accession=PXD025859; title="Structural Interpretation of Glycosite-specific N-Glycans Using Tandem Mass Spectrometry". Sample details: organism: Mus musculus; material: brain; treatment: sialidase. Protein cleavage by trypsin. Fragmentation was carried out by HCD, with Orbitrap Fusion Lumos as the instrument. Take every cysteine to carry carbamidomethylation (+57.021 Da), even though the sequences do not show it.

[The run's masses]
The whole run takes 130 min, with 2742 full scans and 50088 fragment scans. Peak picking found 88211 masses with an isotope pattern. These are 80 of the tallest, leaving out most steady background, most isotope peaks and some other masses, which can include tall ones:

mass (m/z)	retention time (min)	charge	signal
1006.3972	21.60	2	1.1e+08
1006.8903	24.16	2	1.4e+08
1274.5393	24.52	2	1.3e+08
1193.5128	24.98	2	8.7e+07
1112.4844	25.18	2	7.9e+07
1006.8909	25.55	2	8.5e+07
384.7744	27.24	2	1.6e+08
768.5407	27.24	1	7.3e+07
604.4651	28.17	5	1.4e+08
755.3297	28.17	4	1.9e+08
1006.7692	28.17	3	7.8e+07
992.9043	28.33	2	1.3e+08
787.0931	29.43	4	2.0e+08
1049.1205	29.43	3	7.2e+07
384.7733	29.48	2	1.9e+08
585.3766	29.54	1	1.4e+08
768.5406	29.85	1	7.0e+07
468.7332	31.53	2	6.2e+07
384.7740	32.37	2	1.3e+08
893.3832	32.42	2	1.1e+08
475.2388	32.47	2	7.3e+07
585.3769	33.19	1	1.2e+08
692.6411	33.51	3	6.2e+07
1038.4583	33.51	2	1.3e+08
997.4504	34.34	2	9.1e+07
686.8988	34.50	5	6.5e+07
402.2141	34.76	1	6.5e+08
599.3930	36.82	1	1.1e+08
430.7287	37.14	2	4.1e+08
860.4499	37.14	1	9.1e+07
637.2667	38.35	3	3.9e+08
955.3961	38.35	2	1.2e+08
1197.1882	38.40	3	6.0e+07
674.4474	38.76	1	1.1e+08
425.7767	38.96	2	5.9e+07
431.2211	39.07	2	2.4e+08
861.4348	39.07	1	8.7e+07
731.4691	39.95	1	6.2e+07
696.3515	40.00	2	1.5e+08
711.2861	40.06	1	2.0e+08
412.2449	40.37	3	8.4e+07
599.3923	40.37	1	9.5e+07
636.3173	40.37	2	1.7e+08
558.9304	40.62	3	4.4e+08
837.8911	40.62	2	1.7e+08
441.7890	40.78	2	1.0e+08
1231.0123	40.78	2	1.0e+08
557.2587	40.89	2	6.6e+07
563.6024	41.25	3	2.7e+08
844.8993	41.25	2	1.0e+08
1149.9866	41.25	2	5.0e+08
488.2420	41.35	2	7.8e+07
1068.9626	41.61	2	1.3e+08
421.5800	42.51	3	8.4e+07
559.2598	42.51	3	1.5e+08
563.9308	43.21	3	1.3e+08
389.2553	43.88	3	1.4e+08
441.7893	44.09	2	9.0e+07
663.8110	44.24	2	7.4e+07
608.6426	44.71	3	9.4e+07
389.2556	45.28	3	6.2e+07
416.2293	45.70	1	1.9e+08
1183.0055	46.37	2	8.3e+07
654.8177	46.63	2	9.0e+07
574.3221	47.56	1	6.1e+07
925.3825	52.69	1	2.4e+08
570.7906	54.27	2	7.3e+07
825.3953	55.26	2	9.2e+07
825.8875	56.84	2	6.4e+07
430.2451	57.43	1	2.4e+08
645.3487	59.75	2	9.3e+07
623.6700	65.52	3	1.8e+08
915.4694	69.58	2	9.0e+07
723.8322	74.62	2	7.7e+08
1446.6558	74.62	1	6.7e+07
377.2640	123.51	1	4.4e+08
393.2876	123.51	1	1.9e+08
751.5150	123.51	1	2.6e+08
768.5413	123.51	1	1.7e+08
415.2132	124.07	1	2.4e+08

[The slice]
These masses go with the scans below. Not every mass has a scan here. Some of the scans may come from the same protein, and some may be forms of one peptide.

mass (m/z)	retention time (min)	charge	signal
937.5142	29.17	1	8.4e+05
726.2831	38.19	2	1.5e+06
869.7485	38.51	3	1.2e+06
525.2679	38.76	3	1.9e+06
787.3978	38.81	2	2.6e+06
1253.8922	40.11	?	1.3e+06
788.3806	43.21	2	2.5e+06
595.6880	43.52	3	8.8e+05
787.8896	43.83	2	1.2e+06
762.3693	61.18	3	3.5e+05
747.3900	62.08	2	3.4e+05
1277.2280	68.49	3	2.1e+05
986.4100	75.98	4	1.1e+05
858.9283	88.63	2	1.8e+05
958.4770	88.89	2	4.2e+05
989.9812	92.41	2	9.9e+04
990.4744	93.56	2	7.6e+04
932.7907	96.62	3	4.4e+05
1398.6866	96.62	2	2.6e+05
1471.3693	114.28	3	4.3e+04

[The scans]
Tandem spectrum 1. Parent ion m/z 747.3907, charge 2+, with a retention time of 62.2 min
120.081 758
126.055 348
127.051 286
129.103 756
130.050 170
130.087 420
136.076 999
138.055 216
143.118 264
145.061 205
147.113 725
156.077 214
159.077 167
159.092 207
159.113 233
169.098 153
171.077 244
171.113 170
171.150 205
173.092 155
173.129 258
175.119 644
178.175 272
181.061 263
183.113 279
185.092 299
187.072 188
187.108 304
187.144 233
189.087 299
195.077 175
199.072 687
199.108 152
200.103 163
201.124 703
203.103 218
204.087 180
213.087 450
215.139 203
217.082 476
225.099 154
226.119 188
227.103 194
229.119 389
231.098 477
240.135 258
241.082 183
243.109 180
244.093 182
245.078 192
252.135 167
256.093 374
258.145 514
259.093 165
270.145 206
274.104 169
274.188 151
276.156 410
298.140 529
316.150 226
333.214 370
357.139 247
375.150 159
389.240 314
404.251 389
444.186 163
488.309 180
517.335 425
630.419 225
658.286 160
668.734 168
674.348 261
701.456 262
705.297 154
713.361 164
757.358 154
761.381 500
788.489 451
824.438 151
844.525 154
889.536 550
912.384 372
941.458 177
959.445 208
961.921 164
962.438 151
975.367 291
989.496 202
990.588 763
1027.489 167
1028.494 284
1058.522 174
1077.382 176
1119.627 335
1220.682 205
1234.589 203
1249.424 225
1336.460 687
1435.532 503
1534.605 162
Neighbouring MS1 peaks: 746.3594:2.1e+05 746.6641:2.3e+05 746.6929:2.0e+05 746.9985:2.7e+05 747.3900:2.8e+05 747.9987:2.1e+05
Assignments: b2-H2O at 127.051; y1-H2O at 129.103; y1-NH3 at 130.087; b2 at 145.061; y1 at 147.113; internal-ASV-H2O at 240.135; b3-H2O at 256.093; internal-ASV at 258.145; b3 at 274.104; y3 at 333.214; b4-H2O at 357.139; b4 at 375.150; y4 at 404.251; y5 at 517.335; y6 at 630.419; y7 at 701.456; y8 at 788.489; y9 at 889.536; y10 at 990.588; y11 at 1119.627; y12 at 1220.682
Top candidate: GSETETTSAILASVK
Confidence in the match: very strong, 99%
Next best: none

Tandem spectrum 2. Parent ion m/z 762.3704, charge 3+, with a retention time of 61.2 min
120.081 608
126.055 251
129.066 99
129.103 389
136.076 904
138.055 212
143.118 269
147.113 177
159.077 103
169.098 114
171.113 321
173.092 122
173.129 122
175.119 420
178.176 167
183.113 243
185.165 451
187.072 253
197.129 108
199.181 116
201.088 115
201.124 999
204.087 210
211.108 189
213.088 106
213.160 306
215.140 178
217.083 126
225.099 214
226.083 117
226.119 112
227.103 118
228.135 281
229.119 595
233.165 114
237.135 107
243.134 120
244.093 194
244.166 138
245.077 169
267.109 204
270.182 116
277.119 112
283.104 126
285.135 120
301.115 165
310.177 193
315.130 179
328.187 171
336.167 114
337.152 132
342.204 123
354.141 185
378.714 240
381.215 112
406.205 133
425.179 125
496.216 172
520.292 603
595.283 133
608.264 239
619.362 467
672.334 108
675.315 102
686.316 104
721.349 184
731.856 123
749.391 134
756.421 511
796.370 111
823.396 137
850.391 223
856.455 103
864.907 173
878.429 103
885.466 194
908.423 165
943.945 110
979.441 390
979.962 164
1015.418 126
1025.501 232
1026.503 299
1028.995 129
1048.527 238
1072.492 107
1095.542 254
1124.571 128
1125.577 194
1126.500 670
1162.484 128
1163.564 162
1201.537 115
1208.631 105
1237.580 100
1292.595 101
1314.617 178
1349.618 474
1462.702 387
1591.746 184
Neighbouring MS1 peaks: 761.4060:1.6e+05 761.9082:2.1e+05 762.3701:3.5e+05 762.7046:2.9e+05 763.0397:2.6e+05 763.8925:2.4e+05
Assignments: immonium Y at 136.076; internal-VA-CO at 143.118; internal-AS at 159.077; internal-VA at 171.113; y1 at 175.119; internal-GQ[Deamidated] at 187.072; a2 at 201.124; b2-H2O at 211.108; internal-EL-CO at 215.140; internal-Q[Deamidated]D-CO at 217.083; internal-SH at 225.099; b2 at 229.119; internal-HV at 237.135; internal-EL at 243.134; internal-Q[Deamidated]D at 245.077; internal-HE at 267.109; internal-VVA at 270.182; b3-H2O at 310.177; b3 at 328.187; internal-SHE at 354.141; y6++ at 378.714; b4-H2O at 381.215; internal-ASHE at 425.179; y4 at 520.292; y5 at 619.362; y11++ at 675.315; y12++ at 731.856; y6 at 756.421; y13++ at 796.370; b8 at 823.396; y14++ at 864.907; y7 at 885.466; y15++ at 908.423; y16++ at 943.945; y18++ at 1028.995; y8 at 1048.527; y9 at 1163.564; b12 at 1237.580; y10 at 1292.595; y11 at 1349.618; y12 at 1462.702; y13 at 1591.746
Top candidate: EVVAASHELGQ[Deamidated]DYEHVTMLR
Confidence in the match: very strong, 99%
Next best: none

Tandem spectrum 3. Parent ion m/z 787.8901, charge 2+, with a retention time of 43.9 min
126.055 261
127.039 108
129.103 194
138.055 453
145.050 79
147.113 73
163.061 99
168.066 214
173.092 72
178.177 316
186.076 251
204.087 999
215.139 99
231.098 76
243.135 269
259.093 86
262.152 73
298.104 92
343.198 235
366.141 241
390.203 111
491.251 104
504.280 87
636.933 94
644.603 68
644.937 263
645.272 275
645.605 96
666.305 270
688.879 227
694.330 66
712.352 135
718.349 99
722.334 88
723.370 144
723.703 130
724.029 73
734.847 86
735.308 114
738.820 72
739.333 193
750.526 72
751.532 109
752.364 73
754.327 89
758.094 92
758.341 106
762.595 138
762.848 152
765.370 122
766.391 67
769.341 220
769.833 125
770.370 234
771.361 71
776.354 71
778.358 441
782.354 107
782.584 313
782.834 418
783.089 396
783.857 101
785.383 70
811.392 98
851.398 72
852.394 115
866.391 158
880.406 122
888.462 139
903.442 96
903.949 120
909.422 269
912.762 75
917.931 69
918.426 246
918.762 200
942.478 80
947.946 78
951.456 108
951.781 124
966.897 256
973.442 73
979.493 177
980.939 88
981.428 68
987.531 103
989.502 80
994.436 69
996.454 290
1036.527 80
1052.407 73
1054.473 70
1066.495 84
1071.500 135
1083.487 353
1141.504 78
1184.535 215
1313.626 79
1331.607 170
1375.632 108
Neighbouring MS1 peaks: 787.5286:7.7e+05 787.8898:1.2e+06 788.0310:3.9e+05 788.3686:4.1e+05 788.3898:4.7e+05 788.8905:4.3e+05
Assignments: y2 at 262.152; y4 at 504.280; y12++ at 752.364; b7-NH3 at 811.392; y8 at 989.502; b9-NH3 at 1054.473; b9 at 1071.500; b11 at 1313.626; y11 at 1375.632
Top candidate: AKEEQELQDIQ[Deamidated]SR
Confidence in the match: very weak, 30%
Next best: none

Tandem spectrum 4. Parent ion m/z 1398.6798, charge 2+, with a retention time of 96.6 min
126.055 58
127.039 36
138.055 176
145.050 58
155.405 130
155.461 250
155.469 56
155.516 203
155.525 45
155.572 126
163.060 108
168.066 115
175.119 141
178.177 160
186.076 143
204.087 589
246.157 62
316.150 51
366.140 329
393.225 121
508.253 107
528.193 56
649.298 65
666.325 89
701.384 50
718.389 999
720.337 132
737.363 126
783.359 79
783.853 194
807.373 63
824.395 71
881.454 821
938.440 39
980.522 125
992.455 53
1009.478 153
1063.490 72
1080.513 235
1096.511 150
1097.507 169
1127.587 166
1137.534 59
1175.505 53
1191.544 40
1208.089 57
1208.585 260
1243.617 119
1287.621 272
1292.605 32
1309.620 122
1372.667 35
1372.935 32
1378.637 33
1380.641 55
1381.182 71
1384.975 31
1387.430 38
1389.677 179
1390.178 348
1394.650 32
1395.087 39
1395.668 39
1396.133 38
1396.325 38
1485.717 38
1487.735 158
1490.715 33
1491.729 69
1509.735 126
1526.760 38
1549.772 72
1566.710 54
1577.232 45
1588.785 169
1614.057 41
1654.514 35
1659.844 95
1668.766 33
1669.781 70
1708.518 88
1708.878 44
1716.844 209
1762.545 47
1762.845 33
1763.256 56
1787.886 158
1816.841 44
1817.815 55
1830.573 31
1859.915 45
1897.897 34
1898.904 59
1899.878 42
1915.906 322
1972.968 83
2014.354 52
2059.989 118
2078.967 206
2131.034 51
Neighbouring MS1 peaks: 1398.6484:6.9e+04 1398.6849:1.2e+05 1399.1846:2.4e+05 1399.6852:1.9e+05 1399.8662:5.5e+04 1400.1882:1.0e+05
Assignments: y1 at 175.119; y2 at 246.157; y3 at 393.225; y4 at 508.253; b6-NH3 at 649.298; b6 at 666.325; y6 at 718.389; b7-NH3 at 720.337; b7 at 737.363; b8-NH3 at 807.373; b8 at 824.395; y7 at 881.454; b10 at 938.440; y8 at 980.522; b11-NH3 at 992.455; b11 at 1009.478; b12-NH3 at 1063.490; b12 at 1080.513; y9 at 1127.587; b13 at 1137.534; b14-NH3 at 1191.544; y24++ at 1208.089; y25++ at 1243.617; y10 at 1287.621; b15-NH3 at 1292.605; b15 at 1309.620; b16-H2O at 1378.637; precursor-H2O++ at 1389.677; precursor-NH3++ at 1390.178; y12 at 1487.735; b17-H2O at 1491.729; b17 at 1509.735; y13 at 1588.785; b18 at 1669.781; y15 at 1716.844; y16 at 1787.886; b19 at 1816.841; b20-H2O at 1897.897; b20-H2O iso1 at 1898.904; b20 at 1915.906; y19 at 1972.968; y20 at 2059.989; b21 at 2078.967; y21 at 2131.034
Top candidate: YFAGNLASGGAAGATSLCFVYPLDFAR
Confidence in the match: very strong, 99%
Next best: none

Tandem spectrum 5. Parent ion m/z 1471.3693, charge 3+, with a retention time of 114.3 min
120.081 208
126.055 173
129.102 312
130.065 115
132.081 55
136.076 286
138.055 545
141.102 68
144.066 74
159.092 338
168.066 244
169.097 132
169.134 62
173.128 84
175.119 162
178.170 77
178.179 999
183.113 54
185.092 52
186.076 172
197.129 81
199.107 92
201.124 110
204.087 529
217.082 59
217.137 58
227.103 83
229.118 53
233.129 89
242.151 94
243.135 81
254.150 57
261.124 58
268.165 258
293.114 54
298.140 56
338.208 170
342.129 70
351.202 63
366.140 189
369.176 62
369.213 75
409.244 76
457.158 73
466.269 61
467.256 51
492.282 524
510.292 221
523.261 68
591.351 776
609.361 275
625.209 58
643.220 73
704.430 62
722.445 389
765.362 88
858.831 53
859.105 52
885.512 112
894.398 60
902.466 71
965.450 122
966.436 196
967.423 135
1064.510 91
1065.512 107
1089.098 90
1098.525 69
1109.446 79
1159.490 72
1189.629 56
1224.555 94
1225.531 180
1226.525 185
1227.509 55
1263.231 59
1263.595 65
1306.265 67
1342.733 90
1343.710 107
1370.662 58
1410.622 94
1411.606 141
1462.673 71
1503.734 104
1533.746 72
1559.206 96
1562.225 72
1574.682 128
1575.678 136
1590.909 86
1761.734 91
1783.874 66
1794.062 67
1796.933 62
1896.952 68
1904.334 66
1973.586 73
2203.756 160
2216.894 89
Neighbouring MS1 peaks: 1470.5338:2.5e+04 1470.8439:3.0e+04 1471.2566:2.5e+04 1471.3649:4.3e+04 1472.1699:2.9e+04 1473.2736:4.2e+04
Assignments: immonium Y at 136.076; immonium W at 159.092; y1 at 175.119; a2 at 197.129; b3 at 338.208; y4 at 523.261; y6 at 765.362; y7 at 894.398; y8 at 965.450; y9 at 1064.510; y9 iso1 at 1065.512; y10 at 1224.555; y11 at 1410.622
Top candidate: [Gln->pyro-Glu]-QILSTVIYESELQLELPAVSPEDDGEYWCVAENQYGQR
Confidence in the match: weak, 60%
Next best: none

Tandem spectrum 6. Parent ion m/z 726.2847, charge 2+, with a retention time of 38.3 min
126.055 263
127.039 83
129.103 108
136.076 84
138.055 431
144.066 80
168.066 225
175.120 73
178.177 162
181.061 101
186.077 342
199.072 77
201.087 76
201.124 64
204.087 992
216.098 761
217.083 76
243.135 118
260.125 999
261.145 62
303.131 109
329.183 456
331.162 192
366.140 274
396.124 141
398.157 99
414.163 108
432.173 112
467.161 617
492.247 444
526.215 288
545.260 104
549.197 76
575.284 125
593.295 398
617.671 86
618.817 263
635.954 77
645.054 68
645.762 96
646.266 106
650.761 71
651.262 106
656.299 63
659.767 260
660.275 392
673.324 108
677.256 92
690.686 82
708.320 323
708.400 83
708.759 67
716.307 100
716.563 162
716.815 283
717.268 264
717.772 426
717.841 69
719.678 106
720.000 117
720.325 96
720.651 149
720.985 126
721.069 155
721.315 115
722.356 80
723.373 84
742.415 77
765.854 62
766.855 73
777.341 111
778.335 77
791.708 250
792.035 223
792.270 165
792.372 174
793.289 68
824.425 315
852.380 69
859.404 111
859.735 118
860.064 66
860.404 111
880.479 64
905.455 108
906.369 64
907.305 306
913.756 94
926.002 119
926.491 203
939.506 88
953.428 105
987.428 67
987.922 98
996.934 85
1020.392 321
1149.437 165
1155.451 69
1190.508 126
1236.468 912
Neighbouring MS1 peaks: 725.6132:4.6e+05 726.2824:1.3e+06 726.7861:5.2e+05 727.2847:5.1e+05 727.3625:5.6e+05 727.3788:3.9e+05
Assignments: immonium Y at 136.076; b2-NH3 at 199.072; b2 at 216.098; b3 at 303.131; b4-H2O at 414.163; b4 at 432.173; b5 at 545.260; y4 at 549.197; b11-H2O++ at 650.761; b11-H2O++ iso1 at 651.262; b11++ at 659.767; b6 at 660.275; y5 at 677.256; precursor-H2O++ at 717.268; precursor-NH3++ at 717.772; y6 at 792.270; y7 at 907.305; y8 at 1020.392; y9 at 1149.437; b10 at 1155.451; y10 at 1236.468
Top candidate: SQSELDDQHDYD
Confidence in the match: very strong, 99%
Next best: none

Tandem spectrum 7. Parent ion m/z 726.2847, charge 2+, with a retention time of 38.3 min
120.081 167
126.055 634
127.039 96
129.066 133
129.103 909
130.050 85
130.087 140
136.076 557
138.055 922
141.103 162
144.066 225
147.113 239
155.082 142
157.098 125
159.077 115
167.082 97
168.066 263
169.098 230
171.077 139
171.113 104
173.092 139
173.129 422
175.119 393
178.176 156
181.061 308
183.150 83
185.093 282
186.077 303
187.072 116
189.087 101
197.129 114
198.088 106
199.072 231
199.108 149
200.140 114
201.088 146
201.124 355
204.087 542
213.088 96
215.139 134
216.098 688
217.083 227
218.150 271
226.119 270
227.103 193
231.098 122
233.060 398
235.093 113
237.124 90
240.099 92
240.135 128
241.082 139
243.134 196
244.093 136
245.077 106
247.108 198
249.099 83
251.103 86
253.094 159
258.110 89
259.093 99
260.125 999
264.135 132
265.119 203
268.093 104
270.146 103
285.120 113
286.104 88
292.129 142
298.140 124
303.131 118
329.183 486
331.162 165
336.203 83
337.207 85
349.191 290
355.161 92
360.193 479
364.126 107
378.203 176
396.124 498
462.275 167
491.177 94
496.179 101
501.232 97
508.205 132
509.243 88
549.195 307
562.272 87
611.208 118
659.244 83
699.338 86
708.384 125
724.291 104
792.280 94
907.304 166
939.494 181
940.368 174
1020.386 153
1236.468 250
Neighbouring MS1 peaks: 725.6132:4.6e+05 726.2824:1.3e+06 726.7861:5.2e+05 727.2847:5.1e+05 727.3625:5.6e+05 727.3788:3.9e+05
The same precursor as scan 6 and at about the same time. Shared peaks include that scan's b2, b3, y4, y6, y7, y8 and y10.
Assignments: immonium Y at 136.076; b2-H2O at 198.088; b2-NH3 at 199.072; b2 at 216.098; b3-H2O at 285.120; b3-NH3 at 286.104; b3 at 303.131; y4 at 549.195; y5-H2O at 659.244; y6 at 792.280; y7 at 907.304; y8 at 1020.386; y10 at 1236.468
Top candidate: SQSELDDQHDYD
Confidence in the match: strong, 90%
Next best: none

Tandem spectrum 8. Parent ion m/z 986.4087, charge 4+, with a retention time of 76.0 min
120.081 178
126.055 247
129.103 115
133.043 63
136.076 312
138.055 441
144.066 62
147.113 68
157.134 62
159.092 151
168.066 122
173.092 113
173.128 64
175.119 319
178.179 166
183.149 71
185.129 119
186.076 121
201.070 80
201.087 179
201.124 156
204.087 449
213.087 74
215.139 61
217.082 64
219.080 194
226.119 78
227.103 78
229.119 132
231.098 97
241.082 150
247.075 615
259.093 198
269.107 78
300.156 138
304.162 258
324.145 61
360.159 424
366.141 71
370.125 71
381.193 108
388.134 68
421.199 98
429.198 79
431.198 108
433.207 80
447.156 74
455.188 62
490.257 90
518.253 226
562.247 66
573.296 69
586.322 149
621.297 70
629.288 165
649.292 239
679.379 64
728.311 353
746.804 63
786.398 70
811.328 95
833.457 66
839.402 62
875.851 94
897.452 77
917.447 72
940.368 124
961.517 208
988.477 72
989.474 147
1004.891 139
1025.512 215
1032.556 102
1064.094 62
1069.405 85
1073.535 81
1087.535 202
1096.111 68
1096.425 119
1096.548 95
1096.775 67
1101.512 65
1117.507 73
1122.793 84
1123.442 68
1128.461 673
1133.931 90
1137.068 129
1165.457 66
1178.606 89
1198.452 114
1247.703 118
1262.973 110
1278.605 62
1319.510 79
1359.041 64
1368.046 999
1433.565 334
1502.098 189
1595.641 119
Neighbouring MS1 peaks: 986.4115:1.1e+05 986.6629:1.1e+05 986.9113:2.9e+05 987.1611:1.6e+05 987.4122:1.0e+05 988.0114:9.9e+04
Assignments: immonium W at 159.092; y1 at 175.119; a2 at 219.080; b2 at 247.075; internal-DLA at 300.156; y2 at 304.162; b3 at 360.159; internal-Q[Deamidated]EE-H2O at 370.125; internal-PPW at 381.193; internal-Q[Deamidated]EE at 388.134; internal-PWH at 421.199; internal-DLAE at 429.198; b4 at 431.198; y3 at 433.207; y10+++ at 455.188; internal-PPWH at 518.253; y4 at 562.247; internal-PPWHM at 649.292; y11++ at 746.804; y12++ at 811.328; y13++ at 875.851; y14++ at 940.368; y15++ at 1004.891; y16++ at 1069.405; y25+++ at 1096.111; y26+++ at 1128.461; y17++ at 1133.931; y18++ at 1198.452; y19++ at 1262.973; y20++ at 1319.510; y21-H2O++ at 1359.041; y21++ at 1368.046; y22++ at 1433.565; y23++ at 1502.098
Top candidate: MDLAEPPWHMPLQ[Deamidated]EEEEEEEEEEEEREEEER
Confidence in the match: very strong, 98%
Next best: none

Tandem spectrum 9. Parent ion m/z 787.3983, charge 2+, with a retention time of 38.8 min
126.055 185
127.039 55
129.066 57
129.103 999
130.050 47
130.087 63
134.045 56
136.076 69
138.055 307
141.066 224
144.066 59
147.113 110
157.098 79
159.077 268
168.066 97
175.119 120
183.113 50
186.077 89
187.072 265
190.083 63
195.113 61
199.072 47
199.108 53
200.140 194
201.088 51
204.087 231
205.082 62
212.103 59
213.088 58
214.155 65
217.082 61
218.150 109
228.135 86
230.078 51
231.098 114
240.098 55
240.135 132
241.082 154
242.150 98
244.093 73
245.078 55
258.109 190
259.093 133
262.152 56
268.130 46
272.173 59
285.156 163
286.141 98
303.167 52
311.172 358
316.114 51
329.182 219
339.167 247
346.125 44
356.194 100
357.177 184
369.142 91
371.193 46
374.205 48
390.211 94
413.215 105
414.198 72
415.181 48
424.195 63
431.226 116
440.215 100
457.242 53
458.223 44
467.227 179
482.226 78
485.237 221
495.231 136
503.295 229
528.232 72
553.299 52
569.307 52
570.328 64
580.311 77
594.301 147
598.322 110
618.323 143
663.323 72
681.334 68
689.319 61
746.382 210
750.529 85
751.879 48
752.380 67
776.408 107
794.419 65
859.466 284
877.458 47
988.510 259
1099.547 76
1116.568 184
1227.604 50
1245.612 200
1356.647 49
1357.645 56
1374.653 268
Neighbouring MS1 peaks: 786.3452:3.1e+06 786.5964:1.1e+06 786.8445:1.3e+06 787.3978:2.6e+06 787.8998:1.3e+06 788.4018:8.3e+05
Assignments: y1 at 175.119; b2-NH3 at 183.113; b2 at 200.140; y2 at 262.152; b3-H2O at 311.172; b3 at 329.182; internal-LQD at 357.177; internal-QEL at 371.193; y3 at 390.211; b4-H2O at 440.215; b4 at 458.223; internal-QDIQ at 485.237; y4 at 503.295; y5 at 618.323; y6 at 746.382; y12++ at 751.879; y12++ iso1 at 752.380; y7 at 859.466; y8 at 988.510; y9-NH3 at 1099.547; y9 at 1116.568; y10-H2O at 1227.604; y10 at 1245.612; y11-H2O at 1356.647; y11-H2O iso1 at 1357.645; y11 at 1374.653
Top candidate: AKEEQELQDIQSR
Confidence in the match: very strong, 99%
Next best: none

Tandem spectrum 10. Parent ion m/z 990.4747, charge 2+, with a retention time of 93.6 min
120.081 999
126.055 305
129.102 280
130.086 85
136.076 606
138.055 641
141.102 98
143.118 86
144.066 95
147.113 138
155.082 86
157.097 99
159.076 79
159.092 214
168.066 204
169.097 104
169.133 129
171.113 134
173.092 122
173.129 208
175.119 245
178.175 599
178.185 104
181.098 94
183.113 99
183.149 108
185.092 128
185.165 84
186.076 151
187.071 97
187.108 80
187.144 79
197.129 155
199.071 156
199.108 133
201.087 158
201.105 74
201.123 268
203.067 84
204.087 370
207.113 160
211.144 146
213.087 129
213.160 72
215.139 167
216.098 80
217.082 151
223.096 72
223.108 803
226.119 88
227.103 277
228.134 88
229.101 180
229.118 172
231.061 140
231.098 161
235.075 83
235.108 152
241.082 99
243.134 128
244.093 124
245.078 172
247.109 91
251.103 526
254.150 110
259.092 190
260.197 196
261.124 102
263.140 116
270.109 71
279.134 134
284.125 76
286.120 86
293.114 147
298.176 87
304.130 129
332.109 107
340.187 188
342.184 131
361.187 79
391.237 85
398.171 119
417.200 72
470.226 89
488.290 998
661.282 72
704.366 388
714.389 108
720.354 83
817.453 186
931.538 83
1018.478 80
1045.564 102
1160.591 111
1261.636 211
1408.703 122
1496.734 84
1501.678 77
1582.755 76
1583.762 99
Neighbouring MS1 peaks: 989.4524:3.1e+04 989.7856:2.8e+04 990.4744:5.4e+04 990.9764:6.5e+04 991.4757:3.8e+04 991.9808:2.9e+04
Assignments: immonium F at 120.081; y1-H2O at 129.102; y1-NH3 at 130.086; immonium Y at 136.076; y1 at 147.113; a2 at 223.108; b2 at 251.103; y2 at 260.197; internal-TDD at 332.109; internal-PML at 342.184; y3 at 391.237; b3 at 398.171; y4 at 488.290; y6 at 704.366; y7 at 817.453; y9 at 1045.564; y10 at 1160.591; y11 at 1261.636; y12 at 1408.703; y14 at 1582.755; y14 iso1 at 1583.762
Top candidate: SYFSSFTDDIISQ[Deamidated]PMLK
Confidence in the match: very strong, 98%
Next best: none

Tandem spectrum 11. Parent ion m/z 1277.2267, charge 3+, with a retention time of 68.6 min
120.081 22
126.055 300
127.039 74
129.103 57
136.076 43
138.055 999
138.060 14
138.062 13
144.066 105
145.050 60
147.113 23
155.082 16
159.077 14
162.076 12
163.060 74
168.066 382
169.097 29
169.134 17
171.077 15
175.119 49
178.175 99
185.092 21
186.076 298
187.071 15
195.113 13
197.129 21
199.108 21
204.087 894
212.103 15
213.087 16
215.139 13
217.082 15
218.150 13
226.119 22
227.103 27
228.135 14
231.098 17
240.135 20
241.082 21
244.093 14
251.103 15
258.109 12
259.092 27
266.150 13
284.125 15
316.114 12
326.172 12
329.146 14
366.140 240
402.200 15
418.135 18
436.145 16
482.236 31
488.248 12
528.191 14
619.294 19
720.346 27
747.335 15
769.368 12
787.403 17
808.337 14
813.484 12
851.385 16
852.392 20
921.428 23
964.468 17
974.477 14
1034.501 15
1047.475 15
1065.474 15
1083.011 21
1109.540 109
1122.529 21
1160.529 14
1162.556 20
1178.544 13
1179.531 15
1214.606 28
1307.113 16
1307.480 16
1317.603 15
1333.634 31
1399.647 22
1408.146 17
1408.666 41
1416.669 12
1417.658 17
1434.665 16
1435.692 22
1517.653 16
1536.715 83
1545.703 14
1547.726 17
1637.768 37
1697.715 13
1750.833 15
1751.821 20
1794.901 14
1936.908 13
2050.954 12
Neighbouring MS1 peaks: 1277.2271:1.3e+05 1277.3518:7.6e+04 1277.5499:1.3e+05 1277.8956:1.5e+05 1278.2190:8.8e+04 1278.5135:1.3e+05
Assignments: no assignments
Top candidate: no confident match

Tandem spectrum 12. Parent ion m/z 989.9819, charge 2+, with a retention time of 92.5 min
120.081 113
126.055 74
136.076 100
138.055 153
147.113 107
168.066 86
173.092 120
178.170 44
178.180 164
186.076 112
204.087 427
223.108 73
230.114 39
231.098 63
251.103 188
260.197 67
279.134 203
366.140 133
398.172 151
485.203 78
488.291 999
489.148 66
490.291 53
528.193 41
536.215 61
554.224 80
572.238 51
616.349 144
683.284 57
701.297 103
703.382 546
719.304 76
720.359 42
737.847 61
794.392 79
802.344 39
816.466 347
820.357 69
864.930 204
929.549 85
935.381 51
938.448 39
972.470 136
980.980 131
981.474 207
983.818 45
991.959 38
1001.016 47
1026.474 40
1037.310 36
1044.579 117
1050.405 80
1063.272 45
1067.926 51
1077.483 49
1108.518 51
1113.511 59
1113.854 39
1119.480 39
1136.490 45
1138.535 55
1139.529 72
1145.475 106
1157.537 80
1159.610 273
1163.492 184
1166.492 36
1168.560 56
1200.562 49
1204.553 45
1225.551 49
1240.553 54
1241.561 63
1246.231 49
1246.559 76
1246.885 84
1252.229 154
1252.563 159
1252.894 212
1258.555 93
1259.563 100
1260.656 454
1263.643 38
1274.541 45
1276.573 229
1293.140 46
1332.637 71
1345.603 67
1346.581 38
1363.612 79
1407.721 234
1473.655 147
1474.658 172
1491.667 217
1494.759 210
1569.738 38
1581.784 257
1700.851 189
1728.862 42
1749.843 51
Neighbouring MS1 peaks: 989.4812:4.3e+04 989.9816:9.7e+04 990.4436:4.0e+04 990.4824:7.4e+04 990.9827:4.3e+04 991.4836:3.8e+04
Against scan 10, the neutral mass is about 0.99 Da lighter. Recurring here: scan 10's b2, b3, y1, y2 and y4. Moved by the same mass: that scan's y6 to 703.382, y7 to 816.466, y9 to 1044.579, y10 to 1159.610, y11 to 1260.656.
Assignments: immonium F at 120.081; immonium Y at 136.076; y1 at 147.113; a2 at 223.108; b2 at 251.103; y2 at 260.197; b3 at 398.172; b4 at 485.203; y4 at 488.291; b5-H2O at 554.224; b5 at 572.238; y5 at 616.349; b6-H2O at 701.297; y6 at 703.382; b6 at 719.304; b7-H2O at 802.344; y7 at 816.466; b7 at 820.357; y15++ at 864.930; y8 at 929.549; b8 at 935.381; precursor-H2O++ at 980.980; precursor-NH3++ at 981.474; y9 at 1044.579; b9 at 1050.405; b10-H2O at 1145.475; y10 at 1159.610; b10 at 1163.492; b11-H2O at 1258.555; b11-H2O iso1 at 1259.563; y11 at 1260.656; b11 at 1276.573; b12-H2O at 1345.603; b12 at 1363.612; y12 at 1407.721; b13-H2O at 1473.655; b13-H2O iso1 at 1474.658; b13 at 1491.667; y13 at 1494.759; y14 at 1581.784; y15 at 1728.862
Top candidate: SYFSSFTDDIISQPMLK
Confidence in the match: very strong, 99%
Next best: none

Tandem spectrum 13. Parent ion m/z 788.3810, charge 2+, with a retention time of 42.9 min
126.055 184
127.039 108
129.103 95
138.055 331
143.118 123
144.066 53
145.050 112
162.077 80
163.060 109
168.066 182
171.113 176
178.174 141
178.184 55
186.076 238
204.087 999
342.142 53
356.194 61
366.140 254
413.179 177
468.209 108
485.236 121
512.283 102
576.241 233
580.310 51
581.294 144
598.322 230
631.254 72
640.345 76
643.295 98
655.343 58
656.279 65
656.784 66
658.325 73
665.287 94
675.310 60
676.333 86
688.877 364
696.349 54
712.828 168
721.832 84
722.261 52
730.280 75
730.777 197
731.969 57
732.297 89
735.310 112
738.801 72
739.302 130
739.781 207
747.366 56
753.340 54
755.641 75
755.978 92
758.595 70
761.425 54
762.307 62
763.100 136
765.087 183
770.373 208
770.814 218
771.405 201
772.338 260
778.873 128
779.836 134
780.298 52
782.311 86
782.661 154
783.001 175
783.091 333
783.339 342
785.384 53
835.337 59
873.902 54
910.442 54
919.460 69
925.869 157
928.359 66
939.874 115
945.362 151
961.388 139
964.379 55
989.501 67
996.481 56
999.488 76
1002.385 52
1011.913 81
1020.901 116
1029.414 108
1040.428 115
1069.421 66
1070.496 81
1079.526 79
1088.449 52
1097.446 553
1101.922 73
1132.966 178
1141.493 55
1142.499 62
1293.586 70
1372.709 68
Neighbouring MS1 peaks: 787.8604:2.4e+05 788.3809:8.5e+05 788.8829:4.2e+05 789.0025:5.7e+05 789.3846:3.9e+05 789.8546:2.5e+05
Assignments: y6 at 747.366; y8 at 989.501
Top candidate: AKEEQ[Deamidated]ELQ[Deamidated]DIQSR
Confidence in the match: very weak, 15%
Next best: AKEEQ[Deamidated]ELQDIQ[Deamidated]SR [very weak, 10%]; KNWM[Oxidation]VGGEGGAGGRSP [very weak, 5%]

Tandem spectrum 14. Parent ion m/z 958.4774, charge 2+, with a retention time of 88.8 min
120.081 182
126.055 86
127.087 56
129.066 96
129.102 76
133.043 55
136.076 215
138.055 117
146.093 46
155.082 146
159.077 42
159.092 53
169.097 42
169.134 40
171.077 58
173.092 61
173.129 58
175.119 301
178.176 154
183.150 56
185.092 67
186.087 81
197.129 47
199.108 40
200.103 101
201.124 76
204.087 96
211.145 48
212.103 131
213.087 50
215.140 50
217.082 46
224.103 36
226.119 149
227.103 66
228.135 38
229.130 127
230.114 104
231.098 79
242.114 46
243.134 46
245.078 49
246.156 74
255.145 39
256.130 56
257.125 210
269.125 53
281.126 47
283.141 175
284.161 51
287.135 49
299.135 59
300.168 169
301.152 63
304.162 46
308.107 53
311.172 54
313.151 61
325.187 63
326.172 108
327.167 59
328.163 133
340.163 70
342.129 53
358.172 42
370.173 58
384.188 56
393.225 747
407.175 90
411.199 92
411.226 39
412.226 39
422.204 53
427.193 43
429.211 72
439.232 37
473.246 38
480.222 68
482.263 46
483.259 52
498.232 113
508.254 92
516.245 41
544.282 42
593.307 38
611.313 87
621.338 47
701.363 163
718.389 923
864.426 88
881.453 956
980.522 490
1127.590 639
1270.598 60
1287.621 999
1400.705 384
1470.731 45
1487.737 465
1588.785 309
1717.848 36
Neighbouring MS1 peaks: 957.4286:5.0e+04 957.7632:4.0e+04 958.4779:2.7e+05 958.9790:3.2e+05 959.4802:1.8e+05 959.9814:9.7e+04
Compared with scan 4, this peptide measures about 880.40 Da lighter. Recurring here: that scan's y4, y6, y7, y8, y9, y10, y12 and y13. Moved by the same mass: scan 4's b12 to 200.103 (b3 here), b13 to 257.125 (b4 here), b15 to 429.211 (b6 here).
Assignments: immonium F at 120.081; b2 at 129.066; immonium C(cam) at 133.043; immonium Y at 136.076; internal-AT-H2O at 155.082; internal-AT at 173.092; internal-SL-CO at 173.129; y1 at 175.119; internal-PL-CO at 183.150; b3 at 200.103; internal-SL at 201.124; internal-PL at 211.145; internal-GAT-H2O at 212.103; y2-NH3 at 229.130; internal-GAT at 230.114; y2 at 246.156; b4 at 257.125; a5 at 300.168; internal-AGAT at 301.152; internal-CF at 308.107; internal-PLD at 326.172; b5 at 328.163; y3 at 393.225; internal-CFV at 407.175; b6-H2O at 411.199; b6 at 429.211; b7-H2O at 498.232; y4 at 508.254; b7 at 516.245; b8-H2O at 611.313; y5 at 621.338; y6-NH3 at 701.363; y6 at 718.389; y7-NH3 at 864.426; y7 at 881.453; y8 at 980.522; y9 at 1127.590; y10-NH3 at 1270.598; y10 at 1287.621; y11 at 1400.705; y12 at 1487.737; y13 at 1588.785
Top candidate: GAAGATSLCFVYPLDFAR
Confidence in the match: very strong, 99%
Next best: none

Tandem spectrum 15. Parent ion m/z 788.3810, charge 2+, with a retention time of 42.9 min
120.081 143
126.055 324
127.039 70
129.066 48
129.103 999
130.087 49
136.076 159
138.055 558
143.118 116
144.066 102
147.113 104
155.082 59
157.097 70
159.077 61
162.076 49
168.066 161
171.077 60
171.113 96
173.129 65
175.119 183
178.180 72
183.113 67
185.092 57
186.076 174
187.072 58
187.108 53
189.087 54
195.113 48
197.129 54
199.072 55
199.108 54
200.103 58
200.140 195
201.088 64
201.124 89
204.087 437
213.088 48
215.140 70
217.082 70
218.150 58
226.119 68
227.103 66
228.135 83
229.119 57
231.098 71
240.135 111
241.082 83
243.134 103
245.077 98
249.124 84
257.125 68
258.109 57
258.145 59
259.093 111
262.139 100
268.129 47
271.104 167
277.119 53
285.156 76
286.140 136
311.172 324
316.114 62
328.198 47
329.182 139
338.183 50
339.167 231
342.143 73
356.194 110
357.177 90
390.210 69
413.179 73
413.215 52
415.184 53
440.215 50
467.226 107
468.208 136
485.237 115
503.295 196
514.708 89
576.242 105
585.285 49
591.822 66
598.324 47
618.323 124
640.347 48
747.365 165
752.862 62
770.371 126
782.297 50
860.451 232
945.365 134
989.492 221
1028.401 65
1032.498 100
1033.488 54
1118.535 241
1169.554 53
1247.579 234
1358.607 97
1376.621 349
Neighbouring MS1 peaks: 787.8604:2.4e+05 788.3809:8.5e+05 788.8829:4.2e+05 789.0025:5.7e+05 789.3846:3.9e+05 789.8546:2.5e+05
Against scan 9, the neutral mass is about 1.97 Da heavier. Shared peaks include that scan's b2, b3, y1, y3, y4 and y5. Moved by the same mass, divided by the ion's charge: scan 9's y9 to 1118.535, y10 to 1247.579, y11 to 1376.621, y12++ to 752.862.
Assignments: y1 at 175.119; b2-NH3 at 183.113; b2 at 200.140; b3-H2O at 311.172; b3 at 329.182; internal-DIQ at 357.177; y3 at 390.210; b4-H2O at 440.215; y4 at 503.295; y5 at 618.323; y6 at 747.365; y12++ at 752.862; y7 at 860.451; y8 at 989.492; y9 at 1118.535; y10 at 1247.579; y11-H2O at 1358.607; y11 at 1376.621
Top candidate: AKEEQ[Deamidated]ELQ[Deamidated]DIQSR
Confidence in the match: very strong, 99%
Next best: none

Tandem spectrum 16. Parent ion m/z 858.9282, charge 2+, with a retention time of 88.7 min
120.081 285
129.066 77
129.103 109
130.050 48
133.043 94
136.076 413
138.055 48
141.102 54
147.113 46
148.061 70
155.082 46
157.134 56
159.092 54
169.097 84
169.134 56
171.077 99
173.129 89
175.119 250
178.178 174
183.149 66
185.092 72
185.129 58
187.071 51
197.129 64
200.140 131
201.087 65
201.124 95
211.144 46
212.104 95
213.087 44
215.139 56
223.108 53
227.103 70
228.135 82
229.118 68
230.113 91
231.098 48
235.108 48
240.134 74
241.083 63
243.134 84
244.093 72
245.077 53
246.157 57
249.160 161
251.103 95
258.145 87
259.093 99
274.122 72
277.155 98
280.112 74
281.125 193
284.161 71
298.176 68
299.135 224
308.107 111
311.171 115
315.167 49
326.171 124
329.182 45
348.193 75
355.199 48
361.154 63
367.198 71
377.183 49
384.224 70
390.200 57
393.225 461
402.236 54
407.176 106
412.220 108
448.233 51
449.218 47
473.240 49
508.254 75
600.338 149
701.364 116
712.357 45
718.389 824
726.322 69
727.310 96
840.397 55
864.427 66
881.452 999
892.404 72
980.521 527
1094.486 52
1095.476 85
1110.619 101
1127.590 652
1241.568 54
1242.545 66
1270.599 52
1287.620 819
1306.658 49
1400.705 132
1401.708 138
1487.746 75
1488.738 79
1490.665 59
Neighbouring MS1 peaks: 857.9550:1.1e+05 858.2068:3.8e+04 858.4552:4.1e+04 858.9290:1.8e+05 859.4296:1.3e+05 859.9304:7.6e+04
Against scan 14, this peptide measures about 199.10 Da lighter. Shared peaks include that scan's y4, y6, y7, y8, y9, y10, y11 and y12. Moved by the same mass: scan 14's b6 to 230.113 (b3 here).
Assignments: immonium F at 120.081; b2 at 129.066; immonium C(cam) at 133.043; immonium Y at 136.076; internal-SL-CO at 173.129; y1 at 175.119; internal-PL-CO at 183.149; internal-SL at 201.124; internal-PL at 211.144; b3-H2O at 212.104; internal-LD at 229.118; b3 at 230.113; y2 at 246.157; internal-LC at 274.122; internal-CF-CO at 280.112; b4-H2O at 299.135; internal-CF at 308.107; internal-PLD at 326.171; internal-SLC at 361.154; y3 at 393.225; internal-CFV at 407.176; b5-H2O at 412.220; internal-PLDF at 473.240; y4 at 508.254; y6-NH3 at 701.364; y6 at 718.389; y7-NH3 at 864.427; y7 at 881.452; y8 at 980.521; y9 at 1127.590; y10-NH3 at 1270.599; y10 at 1287.620; y11 at 1400.705; y11 iso1 at 1401.708; y12 at 1487.746; y12 iso1 at 1488.738
Top candidate: GATSLCFVYPLDFAR
Confidence in the match: very strong, 99%
Next best: none

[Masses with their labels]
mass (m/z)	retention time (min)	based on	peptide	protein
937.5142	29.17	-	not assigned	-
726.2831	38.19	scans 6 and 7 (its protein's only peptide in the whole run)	SQSELDDQHDYD	Git1 (rests on one peptide)
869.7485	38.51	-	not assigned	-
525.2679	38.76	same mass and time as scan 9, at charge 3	AKEEQELQDIQSR	Gpm6b
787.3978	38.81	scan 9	AKEEQELQDIQSR	Gpm6b
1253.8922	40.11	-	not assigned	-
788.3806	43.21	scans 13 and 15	AKEEQ[Deamidated]ELQ[Deamidated]DIQSR	Gpm6b
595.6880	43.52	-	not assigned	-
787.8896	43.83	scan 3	AKEEQELQDIQ[Deamidated]SR (only a guess)	Gpm6b, if the peptide is right
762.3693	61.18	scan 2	EVVAASHELGQ[Deamidated]DYEHVTMLR	Sptbn2
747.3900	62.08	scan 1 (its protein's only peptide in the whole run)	GSETETTSAILASVK	Ctnnd2 (rests on one peptide)
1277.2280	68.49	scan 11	not assigned	-
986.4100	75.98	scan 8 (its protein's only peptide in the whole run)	MDLAEPPWHMPLQ[Deamidated]EEEEEEEEEEEEREEEER	Podxl2 (rests on one peptide)
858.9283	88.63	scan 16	GATSLCFVYPLDFAR	Slc25a5 (or a close relative)
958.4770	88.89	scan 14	GAAGATSLCFVYPLDFAR	Slc25a5 (or a close relative)
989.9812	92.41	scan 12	SYFSSFTDDIISQPMLK	Tomm70
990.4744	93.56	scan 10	SYFSSFTDDIISQ[Deamidated]PMLK	Tomm70
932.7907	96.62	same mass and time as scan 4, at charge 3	YFAGNLASGGAAGATSLCFVYPLDFAR	Slc25a5 (or a close relative)
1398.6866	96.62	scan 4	YFAGNLASGGAAGATSLCFVYPLDFAR	Slc25a5 (or a close relative)
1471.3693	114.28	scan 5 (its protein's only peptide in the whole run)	[Gln->pyro-Glu]-QILSTVIYESELQLELPAVSPEDDGEYWCVAENQYGQR (uncertain)	MAG, if the peptide is right (rests on one peptide)

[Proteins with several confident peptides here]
- Scans 4, 14 and 16: 3 peptides of ADP/ATP translocase 2 (Slc25a5, P51881). These scans cover residues 112-138 of its 298 residues. Each could also come from a close relative.